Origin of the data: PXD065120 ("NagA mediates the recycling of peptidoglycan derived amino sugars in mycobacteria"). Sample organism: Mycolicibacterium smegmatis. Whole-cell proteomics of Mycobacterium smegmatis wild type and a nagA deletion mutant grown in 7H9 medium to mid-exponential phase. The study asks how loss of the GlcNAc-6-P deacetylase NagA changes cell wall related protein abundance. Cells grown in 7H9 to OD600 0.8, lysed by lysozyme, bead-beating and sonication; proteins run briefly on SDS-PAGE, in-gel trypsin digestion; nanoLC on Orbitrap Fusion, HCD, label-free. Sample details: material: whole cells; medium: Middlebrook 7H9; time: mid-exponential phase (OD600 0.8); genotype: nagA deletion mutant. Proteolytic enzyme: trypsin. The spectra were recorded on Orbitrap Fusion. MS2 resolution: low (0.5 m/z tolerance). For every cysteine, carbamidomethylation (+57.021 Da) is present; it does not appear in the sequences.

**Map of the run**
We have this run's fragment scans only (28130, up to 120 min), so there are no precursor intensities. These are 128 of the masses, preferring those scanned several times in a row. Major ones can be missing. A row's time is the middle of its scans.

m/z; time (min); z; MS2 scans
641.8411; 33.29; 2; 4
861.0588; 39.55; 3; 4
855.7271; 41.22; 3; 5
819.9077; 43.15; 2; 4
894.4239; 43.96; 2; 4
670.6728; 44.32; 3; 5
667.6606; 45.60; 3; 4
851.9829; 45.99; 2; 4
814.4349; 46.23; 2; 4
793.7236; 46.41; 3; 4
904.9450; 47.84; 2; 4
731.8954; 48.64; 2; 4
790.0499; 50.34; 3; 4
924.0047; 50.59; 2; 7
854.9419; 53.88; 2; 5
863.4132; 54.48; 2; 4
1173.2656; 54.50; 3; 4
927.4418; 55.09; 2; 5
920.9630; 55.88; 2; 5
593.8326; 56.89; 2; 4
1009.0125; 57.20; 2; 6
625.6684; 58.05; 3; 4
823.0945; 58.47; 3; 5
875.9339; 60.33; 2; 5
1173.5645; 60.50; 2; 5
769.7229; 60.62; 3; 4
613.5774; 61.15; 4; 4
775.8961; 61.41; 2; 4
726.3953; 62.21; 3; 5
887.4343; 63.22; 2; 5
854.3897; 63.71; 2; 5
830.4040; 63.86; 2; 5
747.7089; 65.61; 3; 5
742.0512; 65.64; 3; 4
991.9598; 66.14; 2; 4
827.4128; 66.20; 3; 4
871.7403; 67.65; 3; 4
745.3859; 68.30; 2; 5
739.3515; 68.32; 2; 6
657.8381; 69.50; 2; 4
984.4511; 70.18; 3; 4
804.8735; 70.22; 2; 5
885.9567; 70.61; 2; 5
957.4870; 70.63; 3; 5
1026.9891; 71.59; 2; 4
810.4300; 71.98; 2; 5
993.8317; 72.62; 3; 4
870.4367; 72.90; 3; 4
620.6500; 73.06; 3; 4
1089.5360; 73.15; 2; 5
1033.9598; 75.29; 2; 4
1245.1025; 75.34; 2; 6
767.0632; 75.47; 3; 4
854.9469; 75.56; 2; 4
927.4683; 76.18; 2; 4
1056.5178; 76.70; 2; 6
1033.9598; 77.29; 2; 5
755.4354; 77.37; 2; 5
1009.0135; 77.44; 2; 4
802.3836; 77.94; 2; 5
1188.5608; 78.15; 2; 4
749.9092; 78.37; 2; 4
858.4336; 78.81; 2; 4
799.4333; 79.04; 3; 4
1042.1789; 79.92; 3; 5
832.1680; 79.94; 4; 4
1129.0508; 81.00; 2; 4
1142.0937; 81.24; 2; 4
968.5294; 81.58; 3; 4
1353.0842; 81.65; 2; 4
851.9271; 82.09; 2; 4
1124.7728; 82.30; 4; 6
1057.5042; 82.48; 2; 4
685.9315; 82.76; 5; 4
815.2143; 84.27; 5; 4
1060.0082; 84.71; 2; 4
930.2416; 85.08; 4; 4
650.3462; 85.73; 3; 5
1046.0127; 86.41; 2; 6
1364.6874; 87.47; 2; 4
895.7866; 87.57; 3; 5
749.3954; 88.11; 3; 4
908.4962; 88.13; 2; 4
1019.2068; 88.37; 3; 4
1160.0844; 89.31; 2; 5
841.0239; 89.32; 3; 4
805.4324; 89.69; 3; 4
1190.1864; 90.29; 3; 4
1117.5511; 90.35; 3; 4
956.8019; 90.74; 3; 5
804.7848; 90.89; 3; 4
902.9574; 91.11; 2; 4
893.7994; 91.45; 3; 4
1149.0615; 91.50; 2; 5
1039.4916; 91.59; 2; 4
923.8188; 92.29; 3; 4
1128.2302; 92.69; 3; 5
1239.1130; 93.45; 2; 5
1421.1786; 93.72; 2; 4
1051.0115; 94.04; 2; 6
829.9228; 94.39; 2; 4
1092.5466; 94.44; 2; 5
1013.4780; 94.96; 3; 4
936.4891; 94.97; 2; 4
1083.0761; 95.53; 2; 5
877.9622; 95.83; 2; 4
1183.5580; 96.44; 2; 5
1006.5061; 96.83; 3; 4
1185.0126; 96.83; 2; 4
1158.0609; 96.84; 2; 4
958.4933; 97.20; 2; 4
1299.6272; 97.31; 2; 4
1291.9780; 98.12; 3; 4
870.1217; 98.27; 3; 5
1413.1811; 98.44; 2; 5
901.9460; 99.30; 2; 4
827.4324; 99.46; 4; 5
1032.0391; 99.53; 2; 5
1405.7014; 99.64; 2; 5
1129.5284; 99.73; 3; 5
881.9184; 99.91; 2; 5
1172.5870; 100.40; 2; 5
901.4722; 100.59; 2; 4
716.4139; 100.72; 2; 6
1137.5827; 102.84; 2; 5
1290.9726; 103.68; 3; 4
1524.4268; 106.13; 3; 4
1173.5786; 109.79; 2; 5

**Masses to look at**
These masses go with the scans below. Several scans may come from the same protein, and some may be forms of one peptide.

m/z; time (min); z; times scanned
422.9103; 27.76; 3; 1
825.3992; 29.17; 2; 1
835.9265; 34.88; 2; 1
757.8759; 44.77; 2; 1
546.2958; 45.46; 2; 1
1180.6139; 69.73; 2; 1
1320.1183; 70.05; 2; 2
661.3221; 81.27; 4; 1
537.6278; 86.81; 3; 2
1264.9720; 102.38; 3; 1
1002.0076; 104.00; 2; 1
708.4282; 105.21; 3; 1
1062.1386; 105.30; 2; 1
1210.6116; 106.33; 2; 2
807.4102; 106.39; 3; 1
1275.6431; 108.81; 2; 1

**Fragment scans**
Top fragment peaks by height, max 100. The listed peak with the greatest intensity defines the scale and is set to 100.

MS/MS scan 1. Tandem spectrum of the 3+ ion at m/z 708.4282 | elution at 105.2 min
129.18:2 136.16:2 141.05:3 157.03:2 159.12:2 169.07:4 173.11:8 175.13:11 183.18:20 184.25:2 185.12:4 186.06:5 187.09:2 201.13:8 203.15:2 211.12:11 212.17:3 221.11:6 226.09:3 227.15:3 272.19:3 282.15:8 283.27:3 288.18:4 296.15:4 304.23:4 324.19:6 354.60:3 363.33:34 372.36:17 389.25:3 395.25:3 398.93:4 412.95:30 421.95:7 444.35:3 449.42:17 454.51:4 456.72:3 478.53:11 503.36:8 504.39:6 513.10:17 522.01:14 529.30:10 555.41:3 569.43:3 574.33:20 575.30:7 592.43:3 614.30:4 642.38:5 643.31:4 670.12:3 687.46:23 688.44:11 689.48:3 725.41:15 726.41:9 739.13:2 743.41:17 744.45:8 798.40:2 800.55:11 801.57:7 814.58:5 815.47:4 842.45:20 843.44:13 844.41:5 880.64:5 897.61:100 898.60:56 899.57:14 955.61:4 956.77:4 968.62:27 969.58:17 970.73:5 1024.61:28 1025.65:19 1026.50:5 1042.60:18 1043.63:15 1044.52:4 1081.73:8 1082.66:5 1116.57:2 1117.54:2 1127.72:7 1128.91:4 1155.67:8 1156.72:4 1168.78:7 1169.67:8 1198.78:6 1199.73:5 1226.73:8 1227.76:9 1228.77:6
Sequence: RFPQLTVLSIAPLLANTIR (0.99)
Protein: Ribose-phosphate pyrophosphokinase (prs, I7FK71)
Ions assigned: y8 at 897.61, y8 M+1 at 898.60, b6-H2O++ at 363.33, b7-H2O++ at 412.95, b9-H2O at 1024.61, y9 at 968.62, y6 at 687.46, b7 at 842.45, y5 at 574.33, b9-H2O M+1 at 1025.65, b9 at 1042.60, y9 M+1 at 969.58, b6 at 743.41, y8++ at 449.42, b6++ at 372.36, b6-H2O at 725.41, b9++ at 522.01, b7 M+1 at 843.44, b8++ at 478.53, y7 at 800.55, y1 at 175.13, y6 M+1 at 688.44, b4 at 529.30, y4 at 503.36, y10 at 1081.73, b3++ at 201.13, b6 M+1 at 744.45, b10 at 1155.67, b11 at 1226.73, y5 M+1 at 575.30, y7 M+1 at 801.57, y11 at 1168.78, y10 M+1 at 1082.66, b5 at 642.38, b10 M+1 at 1156.72, y2 at 288.18, b8 at 955.61, b2 at 304.23, y3 at 389.25, a1 at 129.18

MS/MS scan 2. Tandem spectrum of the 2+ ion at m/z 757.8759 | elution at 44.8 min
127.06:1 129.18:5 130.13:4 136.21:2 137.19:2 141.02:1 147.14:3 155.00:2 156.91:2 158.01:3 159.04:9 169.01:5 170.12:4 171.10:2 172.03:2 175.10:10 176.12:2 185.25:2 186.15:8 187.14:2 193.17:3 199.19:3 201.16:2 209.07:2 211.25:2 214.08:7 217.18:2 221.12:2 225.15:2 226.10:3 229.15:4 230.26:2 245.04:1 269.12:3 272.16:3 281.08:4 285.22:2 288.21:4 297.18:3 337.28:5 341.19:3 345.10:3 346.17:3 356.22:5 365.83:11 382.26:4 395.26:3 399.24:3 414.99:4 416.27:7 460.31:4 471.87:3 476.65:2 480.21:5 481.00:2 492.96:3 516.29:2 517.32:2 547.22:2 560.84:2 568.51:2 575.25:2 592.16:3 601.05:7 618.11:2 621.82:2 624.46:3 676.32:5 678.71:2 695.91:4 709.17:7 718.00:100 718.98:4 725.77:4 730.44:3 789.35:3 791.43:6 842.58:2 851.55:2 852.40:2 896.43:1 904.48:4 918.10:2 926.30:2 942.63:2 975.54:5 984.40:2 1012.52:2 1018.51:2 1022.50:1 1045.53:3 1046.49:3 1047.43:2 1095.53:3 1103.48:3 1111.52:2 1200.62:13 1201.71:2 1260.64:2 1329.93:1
Sequence: GQEPGAALDTDTALR (0.99)
Protein: pyridoxal kinase (MSMEG_0464, A0QPP0)
Ions assigned: y12 at 1200.62, y1 at 175.10, b2 at 186.15, y7 at 791.43, b2-NH3 at 169.01, y9 at 975.54, y6 at 676.32, y8 at 904.48, y2 at 288.21, y4 at 460.31, b3-H2O at 297.18, y3-H2O at 341.19, y11 at 1103.48, b4-NH3 at 395.26, y12 M+1 at 1201.71, y5 at 575.25

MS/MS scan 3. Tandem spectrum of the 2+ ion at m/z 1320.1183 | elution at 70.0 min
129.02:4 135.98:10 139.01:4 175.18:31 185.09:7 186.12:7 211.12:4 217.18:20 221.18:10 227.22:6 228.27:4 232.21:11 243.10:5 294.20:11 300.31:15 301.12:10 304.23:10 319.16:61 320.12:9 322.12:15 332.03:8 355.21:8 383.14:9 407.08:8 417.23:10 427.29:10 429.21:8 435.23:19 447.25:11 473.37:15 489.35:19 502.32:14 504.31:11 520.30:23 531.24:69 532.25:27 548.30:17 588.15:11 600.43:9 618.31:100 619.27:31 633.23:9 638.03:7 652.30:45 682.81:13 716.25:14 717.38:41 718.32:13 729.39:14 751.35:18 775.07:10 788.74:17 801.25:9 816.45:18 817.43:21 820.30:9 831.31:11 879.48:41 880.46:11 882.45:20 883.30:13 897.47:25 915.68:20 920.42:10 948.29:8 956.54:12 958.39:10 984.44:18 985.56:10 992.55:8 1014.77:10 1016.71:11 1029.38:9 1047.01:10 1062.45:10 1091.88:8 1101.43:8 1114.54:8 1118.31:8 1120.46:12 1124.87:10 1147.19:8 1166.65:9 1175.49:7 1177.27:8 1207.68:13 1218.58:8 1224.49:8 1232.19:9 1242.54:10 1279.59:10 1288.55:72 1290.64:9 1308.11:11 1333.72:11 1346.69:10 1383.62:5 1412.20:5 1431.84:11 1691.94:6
Sequence: LLTGYIGEHYADEDM[+15.9949]VVVSPDSGR (0.99)
Protein: Ribose-phosphate pyrophosphokinase (prs, I7FK71)
Ions assigned: y6 at 618.31, y5 at 531.24, y3 at 319.16, y7 at 717.38, y1 at 175.18, y6 M+1 at 619.27, y5 M+1 at 532.25, a5 at 520.30, y8 at 816.45, b9 at 984.44, b5 at 548.30, a3 at 300.31, y7 M+1 at 718.32, a9 at 956.54, b12 at 1333.72, y2 at 232.21, imm. Y at 135.98, y10 at 1062.45, y4-NH3 at 417.23, b9 M+1 at 985.56, b11 at 1218.58, b2 at 227.22

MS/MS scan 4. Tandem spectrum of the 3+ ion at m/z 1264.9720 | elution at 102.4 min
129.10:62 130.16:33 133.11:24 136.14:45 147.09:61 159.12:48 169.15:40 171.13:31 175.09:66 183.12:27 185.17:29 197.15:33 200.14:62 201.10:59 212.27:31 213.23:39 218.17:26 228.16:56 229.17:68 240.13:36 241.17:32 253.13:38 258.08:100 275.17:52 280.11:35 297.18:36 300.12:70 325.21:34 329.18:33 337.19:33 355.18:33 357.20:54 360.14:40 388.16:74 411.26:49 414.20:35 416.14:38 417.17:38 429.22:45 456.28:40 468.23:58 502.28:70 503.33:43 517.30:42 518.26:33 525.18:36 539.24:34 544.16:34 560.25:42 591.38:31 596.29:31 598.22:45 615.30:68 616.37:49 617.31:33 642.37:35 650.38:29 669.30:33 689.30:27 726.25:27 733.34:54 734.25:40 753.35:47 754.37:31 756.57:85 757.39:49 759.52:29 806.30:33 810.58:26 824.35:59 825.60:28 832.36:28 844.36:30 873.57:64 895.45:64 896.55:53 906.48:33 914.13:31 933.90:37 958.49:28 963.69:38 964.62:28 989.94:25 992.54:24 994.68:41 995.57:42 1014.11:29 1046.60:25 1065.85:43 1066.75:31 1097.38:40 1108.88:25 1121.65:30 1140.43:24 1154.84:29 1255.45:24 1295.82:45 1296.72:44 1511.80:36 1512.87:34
Sequence: EQPMAGVSGATVADHVTAPVTYVPDFSAVAAHVASIAR (0.90)
Protein: UDP-N-acetylmuramate--L-alanine ligase (murC, A0R015)
Ions assigned: b2 at 258.08, y1 at 175.09, y9 at 895.45, y8 at 824.35, y2-H2O at 228.16, y6 at 616.37, y7 at 753.35, imm. Y at 136.14, y5 at 517.30, y10 at 994.68, y15 at 1511.80, b5-H2O at 539.24, y15 M+1 at 1512.87, b3 at 355.18, y13++ at 650.38, b15++ at 726.25

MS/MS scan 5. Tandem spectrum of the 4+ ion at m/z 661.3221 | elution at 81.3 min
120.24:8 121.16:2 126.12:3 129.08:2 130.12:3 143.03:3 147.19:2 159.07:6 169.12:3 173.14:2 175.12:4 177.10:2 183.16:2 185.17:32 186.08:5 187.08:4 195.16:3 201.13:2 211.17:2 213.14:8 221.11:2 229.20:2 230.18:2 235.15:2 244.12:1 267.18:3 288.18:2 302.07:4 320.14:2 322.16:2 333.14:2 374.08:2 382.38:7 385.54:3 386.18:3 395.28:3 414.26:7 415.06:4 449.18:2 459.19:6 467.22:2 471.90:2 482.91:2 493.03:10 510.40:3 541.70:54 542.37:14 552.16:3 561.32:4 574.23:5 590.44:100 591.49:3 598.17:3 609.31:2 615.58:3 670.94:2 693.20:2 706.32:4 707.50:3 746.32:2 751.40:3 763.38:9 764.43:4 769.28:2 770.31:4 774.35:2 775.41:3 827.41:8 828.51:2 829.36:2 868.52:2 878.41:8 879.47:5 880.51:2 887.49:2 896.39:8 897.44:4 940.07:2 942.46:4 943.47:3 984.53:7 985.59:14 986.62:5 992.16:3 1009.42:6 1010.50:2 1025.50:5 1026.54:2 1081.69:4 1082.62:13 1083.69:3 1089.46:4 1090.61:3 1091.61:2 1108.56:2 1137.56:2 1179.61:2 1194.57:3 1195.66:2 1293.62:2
Sequence: IVSVDLHTDQIQGFFDGPVDHM[+15.9949]R (0.99)
Protein: Ribose-phosphate pyrophosphokinase (prs, I7FK71)
Ions assigned: a2 at 185.17, b18++ at 985.59, y7 at 827.41, b2 at 213.14, y3 at 459.19, y4 at 574.23, y1 at 175.12, y6 at 770.31, y8 at 942.46, y9 at 1089.46, b2-H2O at 195.16, y8 M+1 at 943.47, y7 M+1 at 828.51, b10 at 1108.56, b6-H2O at 609.31, y16++ at 940.07, y2 at 322.16, y11 at 1293.62

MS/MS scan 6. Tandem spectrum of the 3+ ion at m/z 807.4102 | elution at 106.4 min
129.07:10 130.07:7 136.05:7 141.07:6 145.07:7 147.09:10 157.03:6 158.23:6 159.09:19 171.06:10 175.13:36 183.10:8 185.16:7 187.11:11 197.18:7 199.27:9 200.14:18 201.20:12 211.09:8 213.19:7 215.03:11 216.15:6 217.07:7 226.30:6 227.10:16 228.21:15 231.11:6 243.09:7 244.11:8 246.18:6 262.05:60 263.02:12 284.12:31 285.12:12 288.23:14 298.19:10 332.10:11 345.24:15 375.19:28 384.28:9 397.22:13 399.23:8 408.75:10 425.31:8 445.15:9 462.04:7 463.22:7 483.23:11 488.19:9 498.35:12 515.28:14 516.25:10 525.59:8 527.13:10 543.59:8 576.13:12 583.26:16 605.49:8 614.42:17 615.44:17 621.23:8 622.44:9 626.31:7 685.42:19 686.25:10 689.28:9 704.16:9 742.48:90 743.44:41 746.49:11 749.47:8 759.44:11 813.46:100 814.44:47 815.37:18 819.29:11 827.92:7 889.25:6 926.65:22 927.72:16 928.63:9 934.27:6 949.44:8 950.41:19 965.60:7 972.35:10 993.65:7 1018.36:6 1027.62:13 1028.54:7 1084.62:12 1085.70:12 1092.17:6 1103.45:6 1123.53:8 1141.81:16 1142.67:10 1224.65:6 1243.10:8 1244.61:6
Sequence: TCILTDDMIDTGGTIAGAVNLLR (0.99)
Protein: Ribose-phosphate pyrophosphokinase (prs, I7FK71)
Ions assigned: y8 at 813.46, y7 at 742.48, b2 at 262.05, y8 M+1 at 814.44, y7 M+1 at 743.44, y1 at 175.13, b3 at 375.19, y9 at 926.65, y6 at 685.42, b8 at 950.41, y5 at 614.42, y12 at 1141.81, y9 M+1 at 927.72, y4 at 515.28, y2 at 288.23, y10 at 1027.62, y11 at 1084.62, y4-NH3 at 498.35, b7 at 819.29, y6 M+1 at 686.25, y12 M+1 at 1142.67, b4 at 488.19, y3-NH3 at 384.28, b2-H2O at 244.11, b22++ at 1123.53, y10 M+1 at 1028.54, y1-H2O at 157.03

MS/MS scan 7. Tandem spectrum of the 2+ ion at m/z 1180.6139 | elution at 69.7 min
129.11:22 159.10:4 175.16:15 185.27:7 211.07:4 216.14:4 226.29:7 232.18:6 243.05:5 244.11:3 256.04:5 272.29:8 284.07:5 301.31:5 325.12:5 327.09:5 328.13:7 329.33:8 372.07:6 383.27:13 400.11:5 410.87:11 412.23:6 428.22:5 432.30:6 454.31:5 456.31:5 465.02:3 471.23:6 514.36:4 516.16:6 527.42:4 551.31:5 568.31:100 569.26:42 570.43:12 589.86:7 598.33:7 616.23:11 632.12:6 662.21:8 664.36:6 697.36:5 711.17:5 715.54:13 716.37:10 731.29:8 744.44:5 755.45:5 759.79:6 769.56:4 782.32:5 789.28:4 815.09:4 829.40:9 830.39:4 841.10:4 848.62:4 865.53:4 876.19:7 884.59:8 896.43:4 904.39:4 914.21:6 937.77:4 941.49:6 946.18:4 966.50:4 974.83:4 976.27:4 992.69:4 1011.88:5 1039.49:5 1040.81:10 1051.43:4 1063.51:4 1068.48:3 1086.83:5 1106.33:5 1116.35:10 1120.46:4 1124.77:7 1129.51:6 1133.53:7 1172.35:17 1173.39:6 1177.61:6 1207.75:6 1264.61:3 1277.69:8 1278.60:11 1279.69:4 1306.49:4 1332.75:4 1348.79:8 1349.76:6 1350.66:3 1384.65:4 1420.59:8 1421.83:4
Sequence: EDGAKDVIIAATHGVLSDPAPQR (0.99)
Protein: Ribose-phosphate pyrophosphokinase (prs, I7FK71)
Ions assigned: y5 at 568.31, y5 M+1 at 569.26, y1 at 175.16, b7 at 715.54, y3-NH3 at 383.27, b6 at 616.23, y22++ at 1116.35, y13 at 1348.79, y12 at 1277.69, b6-H2O at 598.33, b9 at 941.49, y4 at 471.23, y13 M+1 at 1349.76, y4-NH3 at 454.31, y10 at 1039.49, b3-H2O at 284.07, b7-H2O at 697.36, y5-NH3 at 551.31, y8-H2O at 865.53

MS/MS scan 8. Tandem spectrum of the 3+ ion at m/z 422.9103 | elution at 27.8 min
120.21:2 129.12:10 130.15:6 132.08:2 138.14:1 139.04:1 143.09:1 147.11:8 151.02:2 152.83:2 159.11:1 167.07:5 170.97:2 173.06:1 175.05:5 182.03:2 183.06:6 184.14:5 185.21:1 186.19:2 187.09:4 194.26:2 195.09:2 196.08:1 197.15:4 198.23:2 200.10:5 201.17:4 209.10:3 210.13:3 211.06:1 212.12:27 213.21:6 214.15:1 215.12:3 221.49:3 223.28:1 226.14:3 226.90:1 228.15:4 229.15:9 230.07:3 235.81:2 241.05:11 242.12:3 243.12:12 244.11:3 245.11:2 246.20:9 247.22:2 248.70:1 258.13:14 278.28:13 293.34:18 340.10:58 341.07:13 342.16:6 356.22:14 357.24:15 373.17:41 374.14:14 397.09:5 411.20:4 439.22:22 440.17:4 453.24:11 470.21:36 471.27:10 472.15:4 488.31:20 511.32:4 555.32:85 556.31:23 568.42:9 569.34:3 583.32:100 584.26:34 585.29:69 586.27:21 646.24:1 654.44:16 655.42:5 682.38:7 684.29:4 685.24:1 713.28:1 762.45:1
Sequence: TRDPLVPNQVK (0.99)
Protein: Ribose-phosphate pyrophosphokinase (prs, I7FK71)
Ions assigned: b5 or y10++ at 583.32, y5 at 585.29, b3 at 373.17, b4 at 470.21, y5 M+1 at 586.27, y4 at 488.31, y5++ at 293.34, y3-NH3 at 357.24, y3-H2O or b3-NH3 at 356.22, b2 at 258.13, b2-NH3 at 241.05, b4-NH3 at 453.24, y1-H2O at 129.12, y2-NH3 at 229.15, y2 at 246.20, y1 at 147.11, b6 at 682.38, b9++ at 511.32, y2-H2O at 228.15, y6 at 684.29, y6 M+1 at 685.24

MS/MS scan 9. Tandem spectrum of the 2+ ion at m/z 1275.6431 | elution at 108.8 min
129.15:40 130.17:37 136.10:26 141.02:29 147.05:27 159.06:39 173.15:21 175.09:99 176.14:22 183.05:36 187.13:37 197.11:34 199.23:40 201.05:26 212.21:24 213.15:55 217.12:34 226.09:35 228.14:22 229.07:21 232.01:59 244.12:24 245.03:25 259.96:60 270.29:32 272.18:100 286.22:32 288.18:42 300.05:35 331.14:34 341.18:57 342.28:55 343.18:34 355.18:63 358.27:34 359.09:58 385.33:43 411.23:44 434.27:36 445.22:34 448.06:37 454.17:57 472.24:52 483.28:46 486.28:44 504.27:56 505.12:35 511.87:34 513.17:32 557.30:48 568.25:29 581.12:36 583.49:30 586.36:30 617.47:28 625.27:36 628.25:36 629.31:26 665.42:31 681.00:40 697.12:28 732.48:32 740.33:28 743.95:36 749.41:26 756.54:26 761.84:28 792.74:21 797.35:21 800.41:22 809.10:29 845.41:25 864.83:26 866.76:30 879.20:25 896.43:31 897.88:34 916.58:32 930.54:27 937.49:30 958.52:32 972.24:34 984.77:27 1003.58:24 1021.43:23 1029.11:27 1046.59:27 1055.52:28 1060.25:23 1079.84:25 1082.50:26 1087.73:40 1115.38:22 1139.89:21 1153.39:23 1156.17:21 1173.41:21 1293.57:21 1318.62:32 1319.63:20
Sequence: SGDVILTM[+15.9949]GAGDVTMLGGEILSELR (0.70); alternatively SGDVILTMGAGDVTM[+15.9949]LGGEILSELR (0.15)
The site of the modification is ambiguous.
Protein: UDP-N-acetylmuramate--L-alanine ligase (murC, A0R015)
Ions assigned, assuming the first: y1 at 175.09, b3 at 259.96, a3 at 232.01, b4 at 359.09, b5-H2O at 454.17, y4 at 504.27, b5 at 472.24, y2 at 288.18, y8 at 916.58, y12 at 1318.62, y5 at 617.47, b12-H2O at 1115.38, y12 M+1 at 1319.63

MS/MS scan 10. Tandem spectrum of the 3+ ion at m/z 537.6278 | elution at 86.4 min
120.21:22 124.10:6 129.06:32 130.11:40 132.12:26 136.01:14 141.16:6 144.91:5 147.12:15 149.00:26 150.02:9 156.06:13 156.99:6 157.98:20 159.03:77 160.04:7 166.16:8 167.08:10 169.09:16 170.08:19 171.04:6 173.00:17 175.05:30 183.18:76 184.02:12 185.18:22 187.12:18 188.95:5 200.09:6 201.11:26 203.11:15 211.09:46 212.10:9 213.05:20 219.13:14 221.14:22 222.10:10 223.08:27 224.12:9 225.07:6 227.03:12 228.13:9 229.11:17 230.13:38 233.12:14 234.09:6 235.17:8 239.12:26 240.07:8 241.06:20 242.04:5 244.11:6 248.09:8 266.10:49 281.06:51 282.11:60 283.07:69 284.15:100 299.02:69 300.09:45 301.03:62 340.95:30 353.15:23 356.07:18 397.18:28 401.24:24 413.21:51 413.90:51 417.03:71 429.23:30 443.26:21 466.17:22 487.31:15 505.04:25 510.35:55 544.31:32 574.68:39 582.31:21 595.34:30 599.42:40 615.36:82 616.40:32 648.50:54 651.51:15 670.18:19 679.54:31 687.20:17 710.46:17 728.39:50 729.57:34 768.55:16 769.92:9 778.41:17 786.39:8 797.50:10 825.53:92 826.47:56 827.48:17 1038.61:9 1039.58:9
Sequence: WADSLGGVPLAFIHK (0.99)
Protein: Ribose-phosphate pyrophosphokinase (prs, I7FK71)
Ions assigned: y2 at 284.15, y7 at 825.53, y5 at 615.36, imm. W at 159.03, y7 M+1 at 826.47, y7++ at 413.21, y6 at 728.39, y2-H2O at 266.10, a2 at 230.13, y5 M+1 at 616.40, y4 at 544.31, y1-H2O at 129.06, y3 at 397.18, imm. F at 120.21, b7 at 687.20, y6-H2O at 710.46, y1 at 147.12, y10 at 1038.61, b8 at 786.39

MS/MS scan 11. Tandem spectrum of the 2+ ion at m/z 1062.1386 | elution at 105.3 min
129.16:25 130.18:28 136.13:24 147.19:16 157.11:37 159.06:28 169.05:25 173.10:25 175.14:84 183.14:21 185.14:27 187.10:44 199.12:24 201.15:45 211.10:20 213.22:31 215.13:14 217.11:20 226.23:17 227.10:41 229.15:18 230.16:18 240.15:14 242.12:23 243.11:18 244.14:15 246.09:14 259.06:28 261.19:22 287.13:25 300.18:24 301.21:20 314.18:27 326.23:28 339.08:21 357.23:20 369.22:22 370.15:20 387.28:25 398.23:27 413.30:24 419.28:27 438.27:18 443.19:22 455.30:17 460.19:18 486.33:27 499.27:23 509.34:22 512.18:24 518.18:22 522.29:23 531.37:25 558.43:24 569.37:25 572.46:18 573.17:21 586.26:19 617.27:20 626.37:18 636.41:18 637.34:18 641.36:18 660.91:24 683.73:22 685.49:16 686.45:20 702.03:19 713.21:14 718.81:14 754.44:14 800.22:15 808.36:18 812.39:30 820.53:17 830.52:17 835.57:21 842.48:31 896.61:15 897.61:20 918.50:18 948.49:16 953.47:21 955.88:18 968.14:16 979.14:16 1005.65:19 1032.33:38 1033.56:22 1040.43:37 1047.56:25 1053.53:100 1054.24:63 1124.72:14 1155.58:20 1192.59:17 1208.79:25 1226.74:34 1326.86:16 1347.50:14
The same neutral mass as scan 1, in a different charge state and at about the same time. Recurring here: scan 1's b7, b10, b11, y1 and y8.
Sequence: RFPQLTVLSIAPLLANTIR (0.99)
Protein: Ribose-phosphate pyrophosphokinase (prs, I7FK71)
Ions assigned: parent-H2O++ at 1053.53, y1 at 175.14, y1-H2O at 157.11, b11 at 1226.74, b7 at 842.48, b2-NH3 at 287.13, a1 at 129.16, b11-H2O at 1208.79, b4-NH3 at 512.18, y8 at 897.61, b10 at 1155.58

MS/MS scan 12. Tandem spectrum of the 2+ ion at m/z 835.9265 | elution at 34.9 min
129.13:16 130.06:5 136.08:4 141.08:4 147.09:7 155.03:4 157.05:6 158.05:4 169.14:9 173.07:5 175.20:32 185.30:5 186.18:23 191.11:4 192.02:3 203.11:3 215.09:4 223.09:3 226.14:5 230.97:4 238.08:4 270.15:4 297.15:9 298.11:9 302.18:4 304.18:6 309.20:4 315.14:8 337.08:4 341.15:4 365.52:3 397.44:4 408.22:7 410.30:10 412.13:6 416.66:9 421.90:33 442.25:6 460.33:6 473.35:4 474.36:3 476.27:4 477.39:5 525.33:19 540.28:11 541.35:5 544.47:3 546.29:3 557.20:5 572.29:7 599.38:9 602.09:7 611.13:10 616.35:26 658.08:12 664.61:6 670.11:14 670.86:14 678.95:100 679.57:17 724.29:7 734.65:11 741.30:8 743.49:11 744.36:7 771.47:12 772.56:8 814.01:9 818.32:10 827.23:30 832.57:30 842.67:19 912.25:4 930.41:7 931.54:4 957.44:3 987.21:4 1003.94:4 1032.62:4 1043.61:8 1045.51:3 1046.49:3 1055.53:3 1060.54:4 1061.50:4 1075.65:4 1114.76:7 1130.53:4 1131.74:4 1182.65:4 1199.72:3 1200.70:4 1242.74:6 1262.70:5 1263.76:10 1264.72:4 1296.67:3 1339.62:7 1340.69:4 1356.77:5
Against scan 2, this peptide measures about 156.10 Da heavier. Recurring here: that scan's b2 and y1. Shifted by that mass: scan 2's y4 to 616.35 (y5 here), y6 to 832.57 (y7 here), y8 to 1060.54 (y9 here), y9 to 1131.74 (y10 here), y12 to 1356.77 (y13 here).
Sequence: GQEPGAALDTDTALRR (0.99)
Protein: pyridoxal kinase (MSMEG_0464, A0QPP0)
Ions assigned: y13++ at 678.95, y1 at 175.20, parent-H2O++ at 827.23, y7 at 832.57, y5 at 616.35, b2 at 186.18, y13-H2O++ at 670.11, b6 at 540.28, y14-H2O++ at 734.65, y14++ at 743.49, b7 at 611.13, b3-H2O at 297.15, y5-NH3 at 599.38, b2-NH3 at 169.14, b3 at 315.14, y9-NH3 at 1043.61, b8 at 724.29, b4 at 412.13, y12-NH3 at 1242.74, b6 M+1 at 541.35, y13 at 1356.77, y9 at 1060.54, y10 at 1131.74, b11 at 1055.53

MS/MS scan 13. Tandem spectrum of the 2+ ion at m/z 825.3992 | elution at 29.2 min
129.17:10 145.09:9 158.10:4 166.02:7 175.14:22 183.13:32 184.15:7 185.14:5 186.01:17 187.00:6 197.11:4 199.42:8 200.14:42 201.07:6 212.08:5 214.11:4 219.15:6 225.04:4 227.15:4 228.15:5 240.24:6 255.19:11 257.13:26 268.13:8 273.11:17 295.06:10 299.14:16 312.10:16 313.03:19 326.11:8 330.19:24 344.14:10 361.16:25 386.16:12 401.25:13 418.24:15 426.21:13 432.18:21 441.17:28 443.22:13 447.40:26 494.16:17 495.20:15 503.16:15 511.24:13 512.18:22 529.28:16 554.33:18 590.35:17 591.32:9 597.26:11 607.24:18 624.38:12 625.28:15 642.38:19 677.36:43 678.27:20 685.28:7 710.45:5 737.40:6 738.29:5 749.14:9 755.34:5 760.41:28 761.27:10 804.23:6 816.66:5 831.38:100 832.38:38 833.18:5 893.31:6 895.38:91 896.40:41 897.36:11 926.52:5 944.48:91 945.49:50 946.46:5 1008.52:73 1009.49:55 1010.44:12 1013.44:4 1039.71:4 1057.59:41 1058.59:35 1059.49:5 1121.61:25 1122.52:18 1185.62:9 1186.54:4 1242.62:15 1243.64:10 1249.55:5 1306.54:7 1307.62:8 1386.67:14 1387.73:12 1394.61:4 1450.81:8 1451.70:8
Sequence: AQGSGQIIAM[+15.9949]SSAAGER (0.99)
Protein: Decaprenylphosphoryl-2-keto-beta-D-erythro-pentose reductase (dprE2, A0R610)
Ions assigned: y9 at 895.38, y10 at 1008.52, y10 M+1 at 1009.49, y7 at 677.36, b2 at 200.14, y9 M+1 at 896.40, b2-NH3 at 183.13, b3 at 257.13, y11 at 1121.61, y3 at 361.16, b6-NH3 at 512.18, y1 at 175.14, y4 at 432.18, y7 M+1 at 678.27, b7 at 642.38, y11 M+1 at 1122.52, y6 at 590.35, b6 at 529.28, y5 at 503.16, b7-NH3 at 625.28, b5 at 401.25, b6-H2O at 511.24, b7-H2O at 624.38, b4 at 344.14, y6 M+1 at 591.32, y15 M+1 at 1451.70, y15 at 1450.81, b4-H2O at 326.11, y13 at 1306.54, b3-NH3 at 240.24, b8-H2O at 737.40, parent-H2O++ at 816.66, b8 at 755.34, y12 at 1249.55, y1-NH3 at 158.10

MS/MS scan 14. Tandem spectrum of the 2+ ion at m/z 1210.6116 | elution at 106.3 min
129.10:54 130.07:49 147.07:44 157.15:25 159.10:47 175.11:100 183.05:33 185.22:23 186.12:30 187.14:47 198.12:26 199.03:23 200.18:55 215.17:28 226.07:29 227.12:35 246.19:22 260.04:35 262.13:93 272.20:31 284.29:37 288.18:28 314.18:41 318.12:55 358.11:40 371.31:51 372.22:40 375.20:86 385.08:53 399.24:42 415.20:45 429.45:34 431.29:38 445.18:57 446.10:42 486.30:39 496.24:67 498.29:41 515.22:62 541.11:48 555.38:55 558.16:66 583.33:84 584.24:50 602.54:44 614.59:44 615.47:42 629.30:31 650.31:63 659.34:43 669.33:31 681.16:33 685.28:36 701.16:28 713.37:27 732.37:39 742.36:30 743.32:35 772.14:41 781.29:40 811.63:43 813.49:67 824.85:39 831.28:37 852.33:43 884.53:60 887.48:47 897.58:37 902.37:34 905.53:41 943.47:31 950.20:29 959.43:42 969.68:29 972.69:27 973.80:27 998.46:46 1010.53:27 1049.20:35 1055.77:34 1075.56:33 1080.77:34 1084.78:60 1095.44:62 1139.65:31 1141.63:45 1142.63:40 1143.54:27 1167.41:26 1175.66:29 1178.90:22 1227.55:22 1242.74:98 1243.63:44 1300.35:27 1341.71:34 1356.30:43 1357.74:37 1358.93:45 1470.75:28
Same neutral mass as scan 6, in a different charge state and at about the same time. Shared peaks include that scan's b3, y1, y2, y4, y7, y8, y11 and y12.
Sequence: TCILTDDMIDTGGTIAGAVNLLR (0.99)
Protein: Ribose-phosphate pyrophosphokinase (prs, I7FK71)
Ions assigned: y1 at 175.11, y13 at 1242.74, b2 at 262.13, b3 at 375.20, y8 at 813.49, y4 at 515.22, y11 at 1084.78, y12 at 1141.63, y13 M+1 at 1243.63, y12 M+1 at 1142.63, y14 at 1357.74, y7 at 742.36, y2 at 288.18, y15 at 1470.75, y10-NH3 at 1010.53, y1-H2O at 157.15

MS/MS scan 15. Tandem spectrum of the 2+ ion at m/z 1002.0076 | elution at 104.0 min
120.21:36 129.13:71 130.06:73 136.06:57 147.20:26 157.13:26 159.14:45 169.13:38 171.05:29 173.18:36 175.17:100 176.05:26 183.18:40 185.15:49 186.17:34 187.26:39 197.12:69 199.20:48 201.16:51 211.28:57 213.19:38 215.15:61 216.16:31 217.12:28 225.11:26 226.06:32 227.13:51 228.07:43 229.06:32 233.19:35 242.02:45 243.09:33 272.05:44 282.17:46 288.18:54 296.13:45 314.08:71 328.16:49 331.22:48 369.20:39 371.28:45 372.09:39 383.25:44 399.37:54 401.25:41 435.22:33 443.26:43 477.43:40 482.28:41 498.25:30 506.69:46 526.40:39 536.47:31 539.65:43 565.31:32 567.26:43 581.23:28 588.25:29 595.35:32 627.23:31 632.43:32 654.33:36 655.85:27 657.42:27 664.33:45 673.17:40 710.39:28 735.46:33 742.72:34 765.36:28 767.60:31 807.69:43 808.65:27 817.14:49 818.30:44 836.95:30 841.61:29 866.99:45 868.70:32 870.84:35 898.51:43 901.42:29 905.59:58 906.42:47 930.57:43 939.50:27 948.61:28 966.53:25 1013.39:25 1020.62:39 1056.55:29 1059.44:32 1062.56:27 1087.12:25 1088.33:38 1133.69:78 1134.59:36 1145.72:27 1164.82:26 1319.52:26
Sequence: EIGAPTDSVLDGLAGFEGVR (0.99)
Protein: UDP-N-acetylmuramate--L-alanine ligase (murC, A0R015)
Ions assigned: y1 at 175.17, y11 at 1133.69, a2 at 215.15, y9 at 905.59, y16++ at 817.14, y3 at 331.22, b3-H2O at 282.17, b4 at 371.28, y6 at 664.33, y10 at 1020.62, y11 M+1 at 1134.59, imm. F at 120.21, y7 at 735.46, y1-H2O at 157.13, b2-H2O at 225.11

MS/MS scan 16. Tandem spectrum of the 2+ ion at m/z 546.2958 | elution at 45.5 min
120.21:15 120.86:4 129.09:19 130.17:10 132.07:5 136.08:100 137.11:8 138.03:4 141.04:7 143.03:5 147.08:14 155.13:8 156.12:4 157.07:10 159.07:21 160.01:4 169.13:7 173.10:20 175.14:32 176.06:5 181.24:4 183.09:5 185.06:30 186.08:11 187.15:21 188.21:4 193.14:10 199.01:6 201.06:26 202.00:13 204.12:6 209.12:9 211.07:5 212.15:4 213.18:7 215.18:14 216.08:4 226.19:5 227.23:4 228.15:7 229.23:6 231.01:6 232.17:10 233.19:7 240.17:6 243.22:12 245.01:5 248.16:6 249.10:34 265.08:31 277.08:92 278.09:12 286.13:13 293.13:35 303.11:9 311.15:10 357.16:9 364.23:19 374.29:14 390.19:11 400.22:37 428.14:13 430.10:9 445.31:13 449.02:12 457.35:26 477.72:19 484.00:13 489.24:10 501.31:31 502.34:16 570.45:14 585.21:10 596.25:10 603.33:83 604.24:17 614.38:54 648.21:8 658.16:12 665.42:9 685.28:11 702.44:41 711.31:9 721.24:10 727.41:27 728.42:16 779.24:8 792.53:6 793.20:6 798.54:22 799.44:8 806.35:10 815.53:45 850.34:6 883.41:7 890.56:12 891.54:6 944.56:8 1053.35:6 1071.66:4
Sequence: FELVGTAAGAR (0.99)
Protein: UDP-N-acetylmuramate--L-alanine ligase (murC, A0R015)
Ions assigned: b2 at 277.08, y7 at 603.33, y9 at 815.53, y8 at 702.44, a2 at 249.10, y1 at 175.14, y7 M+1 at 604.24, y4 at 374.29, y5 at 445.31, y3-NH3 at 286.13, b3 at 390.19, b4 at 489.24, y1-H2O at 157.07, y4-NH3 at 357.16, y3 at 303.11, y10 at 944.56, y2-H2O at 228.15

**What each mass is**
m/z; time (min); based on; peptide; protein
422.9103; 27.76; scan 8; TRDPLVPNQVK; prs
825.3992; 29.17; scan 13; AQGSGQIIAM[+15.9949]SSAAGER; dprE2
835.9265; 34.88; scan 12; GQEPGAALDTDTALRR; pyridoxal kinase (A0QPP0)
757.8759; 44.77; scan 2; GQEPGAALDTDTALR; pyridoxal kinase (A0QPP0)
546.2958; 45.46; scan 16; FELVGTAAGAR; murC
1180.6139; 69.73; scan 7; EDGAKDVIIAATHGVLSDPAPQR; prs
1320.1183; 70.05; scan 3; LLTGYIGEHYADEDM[+15.9949]VVVSPDSGR; prs
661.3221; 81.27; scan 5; IVSVDLHTDQIQGFFDGPVDHM[+15.9949]R; prs
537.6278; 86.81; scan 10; WADSLGGVPLAFIHK; prs
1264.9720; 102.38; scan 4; EQPMAGVSGATVADHVTAPVTYVPDFSAVAAHVASIAR; murC
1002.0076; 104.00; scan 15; EIGAPTDSVLDGLAGFEGVR; murC
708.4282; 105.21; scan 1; RFPQLTVLSIAPLLANTIR; prs
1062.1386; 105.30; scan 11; RFPQLTVLSIAPLLANTIR; prs
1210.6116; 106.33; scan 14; TCILTDDMIDTGGTIAGAVNLLR; prs
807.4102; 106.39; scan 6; TCILTDDMIDTGGTIAGAVNLLR; prs
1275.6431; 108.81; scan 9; SGDVILTM[+15.9949]GAGDVTMLGGEILSELR (site uncertain); murC

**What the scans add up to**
- Scans 1, 3, 5, 6, 7, 8, 10, 11 and 14: 7 peptides of Ribose-phosphate pyrophosphokinase (prs, I7FK71). These scans cover residues 132-154, 158-181, 188-213, 225-270 and 292-310 of its 326 residues.
- Scans 2 and 12: 2 peptides of pyridoxal kinase (MSMEG_0464, A0QPP0). These scans cover residues 113-128 of its 268 residues.
- Scans 4, 9, 15 and 16: 4 peptides of UDP-N-acetylmuramate--L-alanine ligase (murC, A0R015). These scans cover residues 306-325, 328-338 and 407-469 of its 482 residues.